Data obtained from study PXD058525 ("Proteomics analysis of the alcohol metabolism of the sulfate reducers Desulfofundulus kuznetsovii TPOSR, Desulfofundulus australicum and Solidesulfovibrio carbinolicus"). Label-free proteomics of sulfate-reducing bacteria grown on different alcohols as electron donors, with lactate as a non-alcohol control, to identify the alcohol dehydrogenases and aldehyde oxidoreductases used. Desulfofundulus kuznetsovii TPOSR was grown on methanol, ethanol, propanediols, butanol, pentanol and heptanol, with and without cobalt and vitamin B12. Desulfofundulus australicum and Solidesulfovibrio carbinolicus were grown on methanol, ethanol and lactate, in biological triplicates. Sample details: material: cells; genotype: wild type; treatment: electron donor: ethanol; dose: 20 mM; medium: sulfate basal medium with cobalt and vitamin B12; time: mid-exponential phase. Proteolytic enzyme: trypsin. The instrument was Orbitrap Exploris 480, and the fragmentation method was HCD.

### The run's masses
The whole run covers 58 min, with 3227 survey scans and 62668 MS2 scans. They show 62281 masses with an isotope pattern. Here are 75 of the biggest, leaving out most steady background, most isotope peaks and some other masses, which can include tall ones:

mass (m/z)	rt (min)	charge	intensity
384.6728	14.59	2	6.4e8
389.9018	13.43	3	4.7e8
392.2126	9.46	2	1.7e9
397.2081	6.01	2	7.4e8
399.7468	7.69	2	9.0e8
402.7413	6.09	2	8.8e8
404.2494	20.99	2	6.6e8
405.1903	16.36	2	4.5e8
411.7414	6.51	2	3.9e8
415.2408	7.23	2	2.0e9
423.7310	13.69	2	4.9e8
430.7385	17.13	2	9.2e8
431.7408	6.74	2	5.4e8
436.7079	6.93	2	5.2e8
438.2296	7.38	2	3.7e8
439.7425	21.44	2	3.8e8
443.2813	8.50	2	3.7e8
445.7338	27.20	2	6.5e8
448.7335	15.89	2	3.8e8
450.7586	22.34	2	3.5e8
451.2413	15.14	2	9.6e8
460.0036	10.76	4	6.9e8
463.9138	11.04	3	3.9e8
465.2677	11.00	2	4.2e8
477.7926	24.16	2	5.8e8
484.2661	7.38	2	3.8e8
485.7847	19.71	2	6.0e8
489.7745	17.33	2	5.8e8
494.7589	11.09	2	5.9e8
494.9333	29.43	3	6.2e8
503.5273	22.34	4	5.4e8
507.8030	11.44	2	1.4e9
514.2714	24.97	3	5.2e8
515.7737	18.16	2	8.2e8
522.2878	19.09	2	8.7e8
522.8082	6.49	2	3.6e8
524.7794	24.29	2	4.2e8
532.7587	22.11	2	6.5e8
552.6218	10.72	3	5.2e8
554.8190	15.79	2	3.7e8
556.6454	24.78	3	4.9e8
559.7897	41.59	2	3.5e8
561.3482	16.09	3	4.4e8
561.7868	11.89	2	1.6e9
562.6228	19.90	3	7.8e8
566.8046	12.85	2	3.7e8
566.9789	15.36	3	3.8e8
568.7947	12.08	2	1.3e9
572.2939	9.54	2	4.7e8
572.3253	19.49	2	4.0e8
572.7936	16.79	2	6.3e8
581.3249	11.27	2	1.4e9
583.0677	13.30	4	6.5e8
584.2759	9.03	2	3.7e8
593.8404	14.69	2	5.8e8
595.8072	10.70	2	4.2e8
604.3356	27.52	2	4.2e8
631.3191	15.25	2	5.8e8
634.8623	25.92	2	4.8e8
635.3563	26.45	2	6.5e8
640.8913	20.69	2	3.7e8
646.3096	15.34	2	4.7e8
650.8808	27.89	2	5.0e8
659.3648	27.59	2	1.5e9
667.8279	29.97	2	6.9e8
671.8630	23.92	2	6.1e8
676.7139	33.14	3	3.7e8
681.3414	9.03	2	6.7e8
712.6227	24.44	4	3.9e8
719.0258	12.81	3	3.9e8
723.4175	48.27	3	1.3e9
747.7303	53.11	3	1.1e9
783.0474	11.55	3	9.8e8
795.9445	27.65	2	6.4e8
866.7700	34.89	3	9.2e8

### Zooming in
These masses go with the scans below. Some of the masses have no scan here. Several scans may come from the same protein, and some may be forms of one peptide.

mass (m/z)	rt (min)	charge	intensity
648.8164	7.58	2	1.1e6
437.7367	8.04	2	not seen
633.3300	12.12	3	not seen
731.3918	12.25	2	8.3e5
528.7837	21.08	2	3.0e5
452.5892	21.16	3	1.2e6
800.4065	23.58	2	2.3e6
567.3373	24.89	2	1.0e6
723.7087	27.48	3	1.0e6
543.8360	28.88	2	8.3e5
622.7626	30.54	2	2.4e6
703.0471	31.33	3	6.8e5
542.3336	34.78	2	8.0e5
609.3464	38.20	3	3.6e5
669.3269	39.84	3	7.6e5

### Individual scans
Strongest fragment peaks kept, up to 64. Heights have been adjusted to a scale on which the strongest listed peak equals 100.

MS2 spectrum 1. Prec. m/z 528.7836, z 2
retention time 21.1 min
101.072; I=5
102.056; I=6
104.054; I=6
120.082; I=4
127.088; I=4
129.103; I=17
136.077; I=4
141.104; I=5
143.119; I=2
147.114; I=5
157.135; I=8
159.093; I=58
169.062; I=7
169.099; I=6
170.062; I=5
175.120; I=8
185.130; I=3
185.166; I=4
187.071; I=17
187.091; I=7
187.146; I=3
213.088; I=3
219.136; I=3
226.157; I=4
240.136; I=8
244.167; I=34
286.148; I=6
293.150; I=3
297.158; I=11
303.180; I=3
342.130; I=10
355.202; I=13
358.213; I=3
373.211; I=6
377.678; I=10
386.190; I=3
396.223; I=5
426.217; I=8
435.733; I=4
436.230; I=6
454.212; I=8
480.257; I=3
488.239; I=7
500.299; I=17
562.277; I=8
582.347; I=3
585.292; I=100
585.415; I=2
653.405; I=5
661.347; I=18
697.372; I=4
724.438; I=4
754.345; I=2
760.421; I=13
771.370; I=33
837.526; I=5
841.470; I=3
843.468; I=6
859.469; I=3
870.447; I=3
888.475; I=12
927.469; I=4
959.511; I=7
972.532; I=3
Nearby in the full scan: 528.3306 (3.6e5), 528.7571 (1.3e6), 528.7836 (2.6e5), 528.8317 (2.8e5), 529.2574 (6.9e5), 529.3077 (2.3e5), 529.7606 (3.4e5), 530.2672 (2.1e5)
Annotation: 175.12 is y1, 562.28 is y4, 661.35 is y5, 760.42 is y6, 888.48 is y7, 959.51 is y8, 480.26 is y8²⁺, 169.10 is b2, 297.16 is b3, 396.22 is b4, 435.73 is y7-H2O²⁺, 436.23 is y7-NH3²⁺, 141.10 is a2, 101.07 is imm Q, 136.08 is imm Y
Suggested sequence: PAQVVSHYR - 99%
From: Type I-E CRISPR-associated protein Cse1/CasA (casA, A0A4P6HI22, Solidesulfovibrio carbinolicus)

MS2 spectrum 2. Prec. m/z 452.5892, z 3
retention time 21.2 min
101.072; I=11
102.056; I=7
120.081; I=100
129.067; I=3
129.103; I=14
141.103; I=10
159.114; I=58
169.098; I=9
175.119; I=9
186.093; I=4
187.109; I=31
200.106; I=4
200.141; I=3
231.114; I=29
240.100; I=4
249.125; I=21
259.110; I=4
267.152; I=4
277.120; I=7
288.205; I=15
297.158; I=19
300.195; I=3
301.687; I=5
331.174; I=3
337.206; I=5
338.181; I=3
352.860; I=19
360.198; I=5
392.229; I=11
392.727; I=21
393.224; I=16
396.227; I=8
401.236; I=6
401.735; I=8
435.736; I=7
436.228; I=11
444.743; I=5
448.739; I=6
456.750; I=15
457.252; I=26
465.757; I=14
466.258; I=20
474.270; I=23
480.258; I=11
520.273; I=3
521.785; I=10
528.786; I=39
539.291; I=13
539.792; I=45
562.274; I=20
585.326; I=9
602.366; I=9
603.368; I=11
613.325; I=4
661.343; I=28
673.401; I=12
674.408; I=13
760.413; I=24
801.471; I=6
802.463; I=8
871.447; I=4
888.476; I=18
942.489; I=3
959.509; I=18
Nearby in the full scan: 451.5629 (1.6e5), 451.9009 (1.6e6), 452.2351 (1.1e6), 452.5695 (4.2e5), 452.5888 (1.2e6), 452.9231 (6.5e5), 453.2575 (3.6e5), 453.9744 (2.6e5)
Against scan 1, the neutral mass is about 299.19 Da heavier. The peaks in common include that scan's y1, y4, y5, y6, y7, y8 and y8²⁺.
Annotation: 175.12 is y1, 338.18 is y2, 562.27 is y4, 661.34 is y5, 331.17 is y5²⁺, 760.41 is y6, 888.48 is y7, 444.74 is y7²⁺, 959.51 is y8, 480.26 is y8²⁺, 528.79 is y9²⁺, 352.86 is y9³⁺, 585.33 is y10²⁺, 187.11 is b2, 300.20 is b3, 871.45 is y7-NH3, 435.74 is y7-H2O²⁺, 436.23 is y7-NH3²⁺, 942.49 is y8-NH3, 520.27 is y9-NH3²⁺, 169.10 is b2-H2O, 159.11 is a2, 297.16 is int(PAQ), 396.23 is int(PAQV), 101.07 is imm Q
Suggested sequence: SVLPAQVVSHYR - 99%
From: Type I-E CRISPR-associated protein Cse1/CasA (casA, A0A4P6HI22, Solidesulfovibrio carbinolicus)

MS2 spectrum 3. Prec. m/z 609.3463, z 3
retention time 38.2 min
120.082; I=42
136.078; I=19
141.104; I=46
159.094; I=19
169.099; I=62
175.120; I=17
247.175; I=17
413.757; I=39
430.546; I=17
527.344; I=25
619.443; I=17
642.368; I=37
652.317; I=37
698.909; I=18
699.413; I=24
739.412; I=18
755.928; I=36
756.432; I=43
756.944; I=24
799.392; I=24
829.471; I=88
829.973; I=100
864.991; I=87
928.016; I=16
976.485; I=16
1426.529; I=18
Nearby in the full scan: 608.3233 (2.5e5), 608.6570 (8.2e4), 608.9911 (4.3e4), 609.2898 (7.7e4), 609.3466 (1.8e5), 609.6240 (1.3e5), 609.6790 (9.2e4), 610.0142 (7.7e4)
Annotation: 175.12 is y1, 527.34 is y4, 413.76 is y6²⁺, 642.37 is y10²⁺, 698.91 is y11²⁺, 755.93 is y12²⁺, 829.47 is y13²⁺, 864.99 is y14²⁺, 169.10 is b2, 739.41 is b7-H2O, 141.10 is a2, 120.08 is imm F, 159.09 is imm W, 699.41 is y11²⁺ isotope, 756.43 is y12²⁺ isotope, 829.97 is y13²⁺ isotope
Suggested sequence: PAFNLLTQDWIPVRR - 99%
From: Type I-E CRISPR-associated protein Cse1/CasA (casA, A0A4P6HI22, Solidesulfovibrio carbinolicus)

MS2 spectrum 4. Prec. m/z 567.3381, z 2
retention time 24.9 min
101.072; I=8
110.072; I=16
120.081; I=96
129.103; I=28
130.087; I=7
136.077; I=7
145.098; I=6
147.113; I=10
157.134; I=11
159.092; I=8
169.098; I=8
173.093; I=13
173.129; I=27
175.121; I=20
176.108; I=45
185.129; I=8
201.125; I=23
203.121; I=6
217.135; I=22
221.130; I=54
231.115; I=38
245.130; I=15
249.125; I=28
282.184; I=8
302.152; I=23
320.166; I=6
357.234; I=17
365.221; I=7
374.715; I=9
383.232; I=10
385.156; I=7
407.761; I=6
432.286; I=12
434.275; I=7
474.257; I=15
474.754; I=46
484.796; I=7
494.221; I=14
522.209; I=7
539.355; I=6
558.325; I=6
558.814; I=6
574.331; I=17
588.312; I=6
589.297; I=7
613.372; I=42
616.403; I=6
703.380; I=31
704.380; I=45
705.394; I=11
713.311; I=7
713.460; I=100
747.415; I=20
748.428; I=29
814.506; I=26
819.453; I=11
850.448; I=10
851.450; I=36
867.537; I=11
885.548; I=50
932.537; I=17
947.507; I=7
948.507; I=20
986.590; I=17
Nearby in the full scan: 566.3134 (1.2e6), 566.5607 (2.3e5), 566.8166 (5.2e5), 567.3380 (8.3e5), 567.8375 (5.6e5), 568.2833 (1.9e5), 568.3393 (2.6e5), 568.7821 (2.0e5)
Annotation: 147.11 is y1, 432.29 is y4, 616.40 is y6, 713.46 is y7, 357.23 is y7²⁺, 814.51 is y8, 407.76 is y8²⁺, 885.55 is y9, 986.59 is y10, 249.13 is b2, 320.17 is b3, 589.30 is b6, 129.10 is y1-H2O, 130.09 is y1-NH3, 201.13 is y2-NH3, 867.54 is y9-H2O, 434.28 is y9-H2O²⁺, 484.80 is y10-H2O²⁺, 231.12 is b2-H2O, 302.15 is b3-H2O, 221.13 is a2, 558.33 is p-H2O²⁺, 558.81 is p-NH3²⁺, 145.10 is int(TA-CO), 157.13 is int(AL-CO), 169.10 is int(PA), 173.09 is int(TA), 185.13 is int(AL), 282.18 is int(PAL), 383.23 is int(TPAL), 120.08 is imm F
Suggested sequence: FTATPALTLAK - 99%
From: Putative nickel insertion protein (larC, A0A4P6HIT6, Solidesulfovibrio carbinolicus)

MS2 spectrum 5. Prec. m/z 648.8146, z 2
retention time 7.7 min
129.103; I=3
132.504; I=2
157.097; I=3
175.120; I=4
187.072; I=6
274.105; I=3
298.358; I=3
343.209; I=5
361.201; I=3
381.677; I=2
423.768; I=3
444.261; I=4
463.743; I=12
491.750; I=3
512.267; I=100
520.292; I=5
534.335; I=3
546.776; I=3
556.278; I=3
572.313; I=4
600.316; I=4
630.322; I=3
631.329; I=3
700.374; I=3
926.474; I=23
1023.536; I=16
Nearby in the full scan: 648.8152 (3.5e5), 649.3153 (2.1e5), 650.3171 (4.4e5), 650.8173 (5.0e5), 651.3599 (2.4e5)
Annotation: 175.12 is y1, 343.21 is y3, 444.26 is y4, 572.31 is y5, 700.37 is y6, 926.47 is y8, 463.74 is y8²⁺, 1023.54 is y9, 512.27 is y9²⁺, 187.07 is b2, 274.11 is b3, 546.78 is y10-H2O²⁺
Suggested sequence: DASPPEQQTPAR - 99%
From: Type I-E CRISPR-associated protein Cse1/CasA (casA, A0A4P6HI22, Solidesulfovibrio carbinolicus)

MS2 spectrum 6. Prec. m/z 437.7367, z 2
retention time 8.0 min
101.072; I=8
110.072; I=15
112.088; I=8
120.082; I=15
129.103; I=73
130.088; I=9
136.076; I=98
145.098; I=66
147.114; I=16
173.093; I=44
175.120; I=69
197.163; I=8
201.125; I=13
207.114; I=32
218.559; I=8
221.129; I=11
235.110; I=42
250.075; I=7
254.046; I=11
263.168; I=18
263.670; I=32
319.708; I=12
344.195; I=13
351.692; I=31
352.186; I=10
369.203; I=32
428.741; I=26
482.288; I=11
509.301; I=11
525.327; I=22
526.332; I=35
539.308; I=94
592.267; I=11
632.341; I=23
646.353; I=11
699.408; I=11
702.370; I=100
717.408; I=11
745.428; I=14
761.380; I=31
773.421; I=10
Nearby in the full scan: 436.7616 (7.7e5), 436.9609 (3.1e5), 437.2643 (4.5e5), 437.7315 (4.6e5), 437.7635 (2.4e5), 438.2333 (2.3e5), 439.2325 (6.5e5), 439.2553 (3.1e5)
Annotation: 175.12 is y1, 369.20 is y3, 482.29 is y4, 539.31 is y5, 702.37 is y6, 351.69 is y6²⁺, 773.42 is y7, 173.09 is b2, 145.10 is a2, 207.11 is int(AY-CO), 235.11 is int(AY), 110.07 is imm H, 112.09 is imm R-NH3, 136.08 is imm Y
Suggested sequence: TAYGIGHR - 90%
From: Putative nickel insertion protein (larC, A0A4P6HIT6, Solidesulfovibrio carbinolicus)

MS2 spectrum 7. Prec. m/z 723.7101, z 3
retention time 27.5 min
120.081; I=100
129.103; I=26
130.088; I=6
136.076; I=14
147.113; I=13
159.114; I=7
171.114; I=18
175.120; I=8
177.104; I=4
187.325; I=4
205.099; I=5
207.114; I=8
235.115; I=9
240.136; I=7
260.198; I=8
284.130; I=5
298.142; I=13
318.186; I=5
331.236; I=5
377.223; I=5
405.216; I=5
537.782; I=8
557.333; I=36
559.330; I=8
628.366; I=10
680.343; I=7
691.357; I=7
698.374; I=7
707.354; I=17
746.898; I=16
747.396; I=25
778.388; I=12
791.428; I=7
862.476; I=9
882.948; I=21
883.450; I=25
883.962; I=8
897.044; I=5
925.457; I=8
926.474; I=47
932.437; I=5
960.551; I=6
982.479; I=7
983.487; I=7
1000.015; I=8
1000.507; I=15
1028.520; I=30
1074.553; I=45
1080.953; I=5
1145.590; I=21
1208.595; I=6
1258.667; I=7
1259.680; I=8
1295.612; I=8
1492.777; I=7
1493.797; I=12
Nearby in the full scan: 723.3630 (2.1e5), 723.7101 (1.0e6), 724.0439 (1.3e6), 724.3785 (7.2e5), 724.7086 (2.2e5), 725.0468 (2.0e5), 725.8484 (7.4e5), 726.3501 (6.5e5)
Annotation: 147.11 is y1, 260.20 is y2, 331.24 is y3, 557.33 is y5, 628.37 is y6, 791.43 is y7, 862.48 is y8, 1074.55 is y10, 537.78 is y10²⁺, 1145.59 is y11, 1258.67 is y12, 698.37 is y13²⁺, 1492.78 is y14, 746.90 is y14²⁺, 882.95 is y17²⁺, 926.47 is y18²⁺, 1000.02 is y19²⁺, 1028.52 is y20²⁺, 171.11 is b2, 318.19 is b3, 405.22 is b4, 129.10 is y1-H2O, 130.09 is y1-NH3, 377.22 is a4, 177.10 is int(GF-CO), 205.10 is int(GF), 298.14 is int(APE), 120.08 is imm F, 136.08 is imm Y, 747.40 is y14²⁺ isotope, 883.45 is y17²⁺ isotope, 1259.68 is y12 isotope
Suggested sequence: LGFSGSQPHLAPDAYAPEALK - 99%
From: Type I-E CRISPR-associated protein Cse1/CasA (casA, A0A4P6HI22, Solidesulfovibrio carbinolicus)

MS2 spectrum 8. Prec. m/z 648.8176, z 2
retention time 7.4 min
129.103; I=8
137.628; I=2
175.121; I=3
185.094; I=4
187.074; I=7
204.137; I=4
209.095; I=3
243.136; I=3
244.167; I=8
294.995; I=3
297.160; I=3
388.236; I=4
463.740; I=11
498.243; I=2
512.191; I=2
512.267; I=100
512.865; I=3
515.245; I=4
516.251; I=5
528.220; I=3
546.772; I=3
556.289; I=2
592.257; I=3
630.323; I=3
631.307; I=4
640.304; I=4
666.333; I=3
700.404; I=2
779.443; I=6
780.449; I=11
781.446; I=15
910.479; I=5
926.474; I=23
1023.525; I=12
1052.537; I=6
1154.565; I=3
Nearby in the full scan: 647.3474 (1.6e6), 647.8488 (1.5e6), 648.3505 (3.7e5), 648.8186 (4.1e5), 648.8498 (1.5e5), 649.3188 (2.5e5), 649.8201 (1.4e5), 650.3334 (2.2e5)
Same precursor as scan 5 and at about the same time. The peaks in common include scan 5's b2, y1, y8, y8²⁺, y9 and y9²⁺.
Annotation: 175.12 is y1, 926.47 is y8, 463.74 is y8²⁺, 1023.53 is y9, 512.27 is y9²⁺, 187.07 is b2, 640.30 is p-NH3²⁺, 185.09 is int(SP)
Suggested sequence: DASPPEQQTPAR - 90%
From: Type I-E CRISPR-associated protein Cse1/CasA (casA, A0A4P6HI22, Solidesulfovibrio carbinolicus)

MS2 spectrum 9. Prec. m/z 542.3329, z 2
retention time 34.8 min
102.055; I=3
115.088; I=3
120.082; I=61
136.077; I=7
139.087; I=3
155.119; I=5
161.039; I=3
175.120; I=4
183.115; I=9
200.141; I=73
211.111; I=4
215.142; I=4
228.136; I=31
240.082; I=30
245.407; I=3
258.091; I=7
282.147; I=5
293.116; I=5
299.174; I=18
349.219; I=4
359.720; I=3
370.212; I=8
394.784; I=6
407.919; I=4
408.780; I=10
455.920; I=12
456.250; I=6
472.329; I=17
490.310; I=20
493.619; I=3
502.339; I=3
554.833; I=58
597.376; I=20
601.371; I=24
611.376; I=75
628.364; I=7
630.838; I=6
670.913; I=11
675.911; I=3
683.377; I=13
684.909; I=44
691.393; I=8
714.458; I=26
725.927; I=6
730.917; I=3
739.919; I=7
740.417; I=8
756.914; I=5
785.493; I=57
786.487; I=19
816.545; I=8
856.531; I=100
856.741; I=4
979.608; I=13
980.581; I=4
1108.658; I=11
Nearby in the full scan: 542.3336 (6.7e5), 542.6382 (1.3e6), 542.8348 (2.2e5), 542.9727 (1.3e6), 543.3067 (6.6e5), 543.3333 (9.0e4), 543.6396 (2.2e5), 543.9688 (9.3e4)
Annotation: 175.12 is y1, 472.33 is y4, 601.37 is y5, 714.46 is y6, 785.49 is y7, 856.53 is y8, 228.14 is b2, 299.17 is b3, 370.21 is b4, 683.38 is b7, 349.22 is y6-NH3²⁺, 211.11 is b2-NH3, 282.15 is b3-NH3, 200.14 is a2, 102.06 is imm E
Suggested sequence: NLAAIEAIIR - 99%
From: Putative nickel insertion protein (larC, A0A4P6HIT6, Solidesulfovibrio carbinolicus)

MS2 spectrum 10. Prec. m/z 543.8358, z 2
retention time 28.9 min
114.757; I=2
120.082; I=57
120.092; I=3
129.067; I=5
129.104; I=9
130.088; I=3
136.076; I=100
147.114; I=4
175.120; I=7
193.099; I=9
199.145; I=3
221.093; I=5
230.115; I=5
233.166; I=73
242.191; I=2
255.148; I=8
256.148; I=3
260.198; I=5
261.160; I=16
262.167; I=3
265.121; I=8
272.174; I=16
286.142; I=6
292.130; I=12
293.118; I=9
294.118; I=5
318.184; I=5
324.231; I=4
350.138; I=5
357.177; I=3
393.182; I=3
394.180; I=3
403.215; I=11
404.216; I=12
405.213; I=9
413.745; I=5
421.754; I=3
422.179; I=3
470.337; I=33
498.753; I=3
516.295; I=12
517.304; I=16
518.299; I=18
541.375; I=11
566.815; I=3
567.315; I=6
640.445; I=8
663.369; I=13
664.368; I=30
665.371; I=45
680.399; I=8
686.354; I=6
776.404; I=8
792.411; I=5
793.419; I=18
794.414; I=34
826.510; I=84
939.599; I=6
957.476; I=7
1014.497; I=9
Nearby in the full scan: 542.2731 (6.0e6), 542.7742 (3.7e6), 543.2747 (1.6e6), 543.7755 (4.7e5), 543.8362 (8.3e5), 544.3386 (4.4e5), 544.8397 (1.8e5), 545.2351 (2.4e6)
Annotation: 147.11 is y1, 260.20 is y2, 470.34 is y4, 541.38 is y5, 640.45 is y6, 826.51 is y8, 939.60 is y9, 261.16 is b2, 318.18 is b3, 129.10 is y1-H2O, 130.09 is y1-NH3, 233.17 is a2, 286.14 is int(GEV), 324.23 is int(PLI), 357.18 is int(GEVA), 120.08 is imm F
Suggested sequence: FIGEVAPLIK - 99%
From: Type I-E CRISPR-associated protein Cse1/CasA (casA, A0A4P6HI22, Solidesulfovibrio carbinolicus)
Likely interfering peptide: AGYEFIMPR (2+, m/z 542.27): 129.07 is b2, 175.12 is y1, 272.17 is y2, 292.13 is b3, 403.22 is y3, 663.37 is y5, 792.41 is y6

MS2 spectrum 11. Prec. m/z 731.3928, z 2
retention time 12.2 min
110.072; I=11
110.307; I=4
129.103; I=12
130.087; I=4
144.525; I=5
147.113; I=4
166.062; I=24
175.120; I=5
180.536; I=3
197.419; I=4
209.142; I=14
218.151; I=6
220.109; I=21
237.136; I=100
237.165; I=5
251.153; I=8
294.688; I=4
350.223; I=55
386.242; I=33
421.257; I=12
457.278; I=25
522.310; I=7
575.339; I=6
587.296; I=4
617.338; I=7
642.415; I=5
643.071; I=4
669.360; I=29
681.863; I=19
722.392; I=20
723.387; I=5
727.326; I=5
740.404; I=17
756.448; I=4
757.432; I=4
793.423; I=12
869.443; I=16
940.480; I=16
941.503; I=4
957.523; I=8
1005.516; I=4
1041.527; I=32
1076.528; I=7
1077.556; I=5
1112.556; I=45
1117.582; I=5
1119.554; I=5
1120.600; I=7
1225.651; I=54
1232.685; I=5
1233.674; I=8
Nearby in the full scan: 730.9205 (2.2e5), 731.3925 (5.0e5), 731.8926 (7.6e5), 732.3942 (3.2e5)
Annotation: 147.11 is y1, 218.15 is y2, 386.24 is y4, 457.28 is y5, 669.36 is y7, 740.40 is y8, 869.44 is y9, 940.48 is y10, 1041.53 is y11, 1112.56 is y12, 1225.65 is y13, 681.86 is y14²⁺, 237.14 is b2, 350.22 is b3, 421.26 is b4, 522.31 is b5, 722.39 is b7, 793.42 is b8, 1005.52 is b10, 1076.53 is b11, 587.30 is b12²⁺, 129.10 is y1-H2O, 130.09 is y1-NH3, 575.34 is b6-H2O, 209.14 is a2, 251.15 is int(HL), 110.07 is imm H
Suggested sequence: VHLATAEAPDAPAAK - 99%
From: Putative nickel insertion protein (larC, A0A4P6HIT6, Solidesulfovibrio carbinolicus)

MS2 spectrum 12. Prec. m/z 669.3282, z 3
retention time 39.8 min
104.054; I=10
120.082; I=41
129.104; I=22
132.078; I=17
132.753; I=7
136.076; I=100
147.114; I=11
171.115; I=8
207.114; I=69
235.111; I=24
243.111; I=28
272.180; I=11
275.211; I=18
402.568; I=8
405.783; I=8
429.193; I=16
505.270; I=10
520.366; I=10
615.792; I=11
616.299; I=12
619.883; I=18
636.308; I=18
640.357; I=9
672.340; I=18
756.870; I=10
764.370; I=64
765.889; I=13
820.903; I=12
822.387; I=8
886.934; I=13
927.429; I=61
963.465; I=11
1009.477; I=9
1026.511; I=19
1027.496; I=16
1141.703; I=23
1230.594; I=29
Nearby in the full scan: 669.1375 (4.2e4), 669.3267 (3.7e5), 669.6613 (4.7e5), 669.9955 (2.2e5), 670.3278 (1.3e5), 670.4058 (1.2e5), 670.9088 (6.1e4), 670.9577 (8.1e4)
Annotation: 147.11 is y1, 275.21 is y2, 505.27 is y4, 636.31 is y5, 764.37 is y7, 927.43 is y8, 1026.51 is y9, 1230.59 is y11, 615.79 is y11²⁺, 672.34 is y12²⁺, 235.11 is b2, 129.10 is y1-H2O, 1009.48 is y9-NH3, 756.87 is y13-NH3²⁺, 820.90 is y14-NH3²⁺, 963.47 is b8-NH3, 207.11 is a2, 171.12 is int(LG), 243.11 is int(NQ), 429.19 is int(NQW), 104.05 is imm M, 120.08 is imm F, 136.08 is imm Y, 616.30 is y11²⁺ isotope
Suggested sequence: AYNQWLGFVYGAMDDKK - 99%
From: Type I-E CRISPR-associated protein Cse1/CasA (casA, A0A4P6HI22, Solidesulfovibrio carbinolicus)

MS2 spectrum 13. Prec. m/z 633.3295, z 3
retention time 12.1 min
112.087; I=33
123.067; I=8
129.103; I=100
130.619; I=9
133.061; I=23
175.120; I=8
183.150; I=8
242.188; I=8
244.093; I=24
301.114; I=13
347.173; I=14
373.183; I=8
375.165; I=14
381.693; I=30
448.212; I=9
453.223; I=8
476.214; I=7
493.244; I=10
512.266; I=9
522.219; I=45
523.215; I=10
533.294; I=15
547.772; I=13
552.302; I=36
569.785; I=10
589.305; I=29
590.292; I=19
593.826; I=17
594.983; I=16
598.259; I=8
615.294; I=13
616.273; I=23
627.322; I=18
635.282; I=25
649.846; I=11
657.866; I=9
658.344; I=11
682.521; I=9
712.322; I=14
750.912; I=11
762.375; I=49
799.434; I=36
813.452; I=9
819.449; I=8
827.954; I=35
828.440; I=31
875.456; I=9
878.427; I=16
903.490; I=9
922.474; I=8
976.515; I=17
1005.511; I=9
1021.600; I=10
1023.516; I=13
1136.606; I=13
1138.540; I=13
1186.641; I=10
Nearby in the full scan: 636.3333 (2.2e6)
Annotation: 175.12 is y1, 448.21 is y4, 762.38 is y7, 381.69 is y7²⁺, 875.46 is y8, 976.52 is y9, 1186.64 is y11, 593.83 is y11²⁺, 658.34 is y12²⁺, 750.91 is y14²⁺, 799.43 is y15²⁺, 533.29 is y15³⁺, 827.95 is y16²⁺, 552.30 is y16³⁺, 594.98 is y17³⁺, 244.09 is b2, 301.11 is b3, 712.32 is b7, 922.47 is b9, 1023.52 is b10, 512.27 is b10²⁺, 1136.61 is b11, 616.27 is y6-H2O, 373.18 is y7-NH3²⁺, 453.22 is b9-NH3²⁺, 1005.51 is b10-H2O, 627.32 is p-H2O³⁺, 242.19 is int(IK), 112.09 is imm R-NH3
Suggested sequence: DQGPGKEPLTIKGESEGR - 99%
From: Type I-E CRISPR-associated protein Cse1/CasA (casA, A0A4P6HI22, Solidesulfovibrio carbinolicus)

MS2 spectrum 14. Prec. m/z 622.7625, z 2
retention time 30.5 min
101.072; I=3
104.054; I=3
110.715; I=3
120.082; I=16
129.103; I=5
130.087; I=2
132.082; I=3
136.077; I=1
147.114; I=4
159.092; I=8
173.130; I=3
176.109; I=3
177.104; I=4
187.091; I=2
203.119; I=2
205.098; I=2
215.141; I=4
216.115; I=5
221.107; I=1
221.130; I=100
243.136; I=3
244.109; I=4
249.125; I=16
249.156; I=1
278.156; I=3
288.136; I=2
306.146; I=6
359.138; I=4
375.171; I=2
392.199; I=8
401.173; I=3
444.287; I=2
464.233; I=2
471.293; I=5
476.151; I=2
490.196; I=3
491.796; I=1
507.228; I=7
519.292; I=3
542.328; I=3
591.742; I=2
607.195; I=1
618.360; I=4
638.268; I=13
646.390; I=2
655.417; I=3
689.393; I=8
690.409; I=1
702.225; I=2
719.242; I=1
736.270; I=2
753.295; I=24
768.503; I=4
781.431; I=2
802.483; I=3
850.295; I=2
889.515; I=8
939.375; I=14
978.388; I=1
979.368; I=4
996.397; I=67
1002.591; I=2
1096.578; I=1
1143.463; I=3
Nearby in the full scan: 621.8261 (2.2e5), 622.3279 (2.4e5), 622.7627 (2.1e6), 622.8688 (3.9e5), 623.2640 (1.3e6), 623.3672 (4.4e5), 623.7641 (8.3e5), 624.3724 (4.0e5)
Annotation: 147.11 is y1, 278.16 is y2, 392.20 is y3, 507.23 is y4, 638.27 is y5, 753.30 is y6, 939.38 is y7, 996.40 is y8, 1143.46 is y9, 249.13 is b2, 306.15 is b3, 129.10 is y1-H2O, 130.09 is y1-NH3, 375.17 is y3-NH3, 490.20 is y4-NH3, 736.27 is y6-NH3, 978.39 is y8-H2O, 979.37 is y8-NH3, 288.14 is b3-H2O, 221.13 is a2, 177.10 is int(FG-CO), 205.10 is int(FG), 216.12 is int(GW-CO), 244.11 is int(GW), 359.14 is int(GWD), 476.15 is int(DMDN), 104.05 is imm M, 120.08 is imm F, 159.09 is imm W
Suggested sequence: TFGWDMDNMK - 99%
From: Type I-E CRISPR-associated protein Cse1/CasA (casA, A0A4P6HI22, Solidesulfovibrio carbinolicus)
Likely interfering peptide: ELISLAVAATTR (2+, m/z 622.87): 243.14 is b2, 519.29 is y5, 618.36 is y6, 802.48 is y8, 889.52 is y9

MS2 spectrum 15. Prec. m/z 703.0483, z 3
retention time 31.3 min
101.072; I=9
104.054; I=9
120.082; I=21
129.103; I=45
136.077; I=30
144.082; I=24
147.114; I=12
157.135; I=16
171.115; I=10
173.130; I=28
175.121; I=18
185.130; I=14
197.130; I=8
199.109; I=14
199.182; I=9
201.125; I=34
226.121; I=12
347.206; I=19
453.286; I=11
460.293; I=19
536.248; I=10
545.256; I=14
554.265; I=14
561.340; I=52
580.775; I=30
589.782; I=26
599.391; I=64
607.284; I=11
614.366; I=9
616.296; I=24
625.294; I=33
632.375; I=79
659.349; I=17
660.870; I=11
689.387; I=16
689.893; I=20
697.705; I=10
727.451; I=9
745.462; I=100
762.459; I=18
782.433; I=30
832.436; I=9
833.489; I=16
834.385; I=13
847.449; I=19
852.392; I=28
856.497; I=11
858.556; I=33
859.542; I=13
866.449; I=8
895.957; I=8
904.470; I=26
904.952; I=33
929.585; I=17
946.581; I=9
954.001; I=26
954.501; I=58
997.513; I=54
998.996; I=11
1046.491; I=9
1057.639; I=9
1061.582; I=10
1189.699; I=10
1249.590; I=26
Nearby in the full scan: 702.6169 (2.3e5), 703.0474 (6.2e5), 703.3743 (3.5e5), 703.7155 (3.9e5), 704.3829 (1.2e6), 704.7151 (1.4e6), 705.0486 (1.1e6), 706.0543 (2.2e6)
Annotation: 175.12 is y1, 347.21 is y3, 460.29 is y4, 561.34 is y5, 632.38 is y6, 745.46 is y7, 858.56 is y8, 929.59 is y9, 1057.64 is y11, 852.39 is b9, 554.27 is b12²⁺, 589.78 is b13²⁺, 1249.59 is b14, 625.29 is b14²⁺, 614.37 is y6-H2O, 727.45 is y7-H2O, 834.39 is b9-H2O, 545.26 is b12-H2O²⁺, 580.78 is b13-H2O²⁺, 616.30 is b14-H2O²⁺, 157.14 is int(AI-CO), 171.12 is int(TP-CO), 185.13 is int(AI), 199.11 is int(TP), 536.25 is int(PHEAT)
Suggested sequence: GGTPHEATTPTGAAILATLATR - 99%
From: Putative nickel insertion protein (larC, A0A4P6HIT6, Solidesulfovibrio carbinolicus)

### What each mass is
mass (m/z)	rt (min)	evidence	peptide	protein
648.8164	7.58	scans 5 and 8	DASPPEQQTPAR	casA
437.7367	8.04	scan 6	TAYGIGHR	larC
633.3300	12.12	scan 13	DQGPGKEPLTIKGESEGR	casA
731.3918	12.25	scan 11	VHLATAEAPDAPAAK	larC
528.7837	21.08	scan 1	PAQVVSHYR	casA
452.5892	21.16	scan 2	SVLPAQVVSHYR	casA
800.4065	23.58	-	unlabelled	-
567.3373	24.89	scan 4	FTATPALTLAK	larC
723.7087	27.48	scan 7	LGFSGSQPHLAPDAYAPEALK	casA
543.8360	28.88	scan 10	FIGEVAPLIK	casA
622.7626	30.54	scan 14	TFGWDMDNMK	casA
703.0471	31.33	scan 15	GGTPHEATTPTGAAILATLATR	larC
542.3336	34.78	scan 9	NLAAIEAIIR	larC
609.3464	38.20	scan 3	PAFNLLTQDWIPVRR	casA
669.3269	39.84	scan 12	AYNQWLGFVYGAMDDKK	casA

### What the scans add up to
- Scans 1, 2, 3, 5, 7, 8, 10, 12, 13 and 14: 9 peptides of Type I-E CRISPR-associated protein Cse1/CasA (casA, A0A4P6HI22, Solidesulfovibrio carbinolicus). These scans cover residues 2-16, 77-97, 320-378, 381-390 and 412-421 of its 550 residues.
- Scans 4, 6, 9, 11 and 15: 5 peptides of Putative nickel insertion protein (larC, A0A4P6HIT6, Solidesulfovibrio carbinolicus). These scans cover residues 158-167, 268-308 and 318-332 of its 481 residues.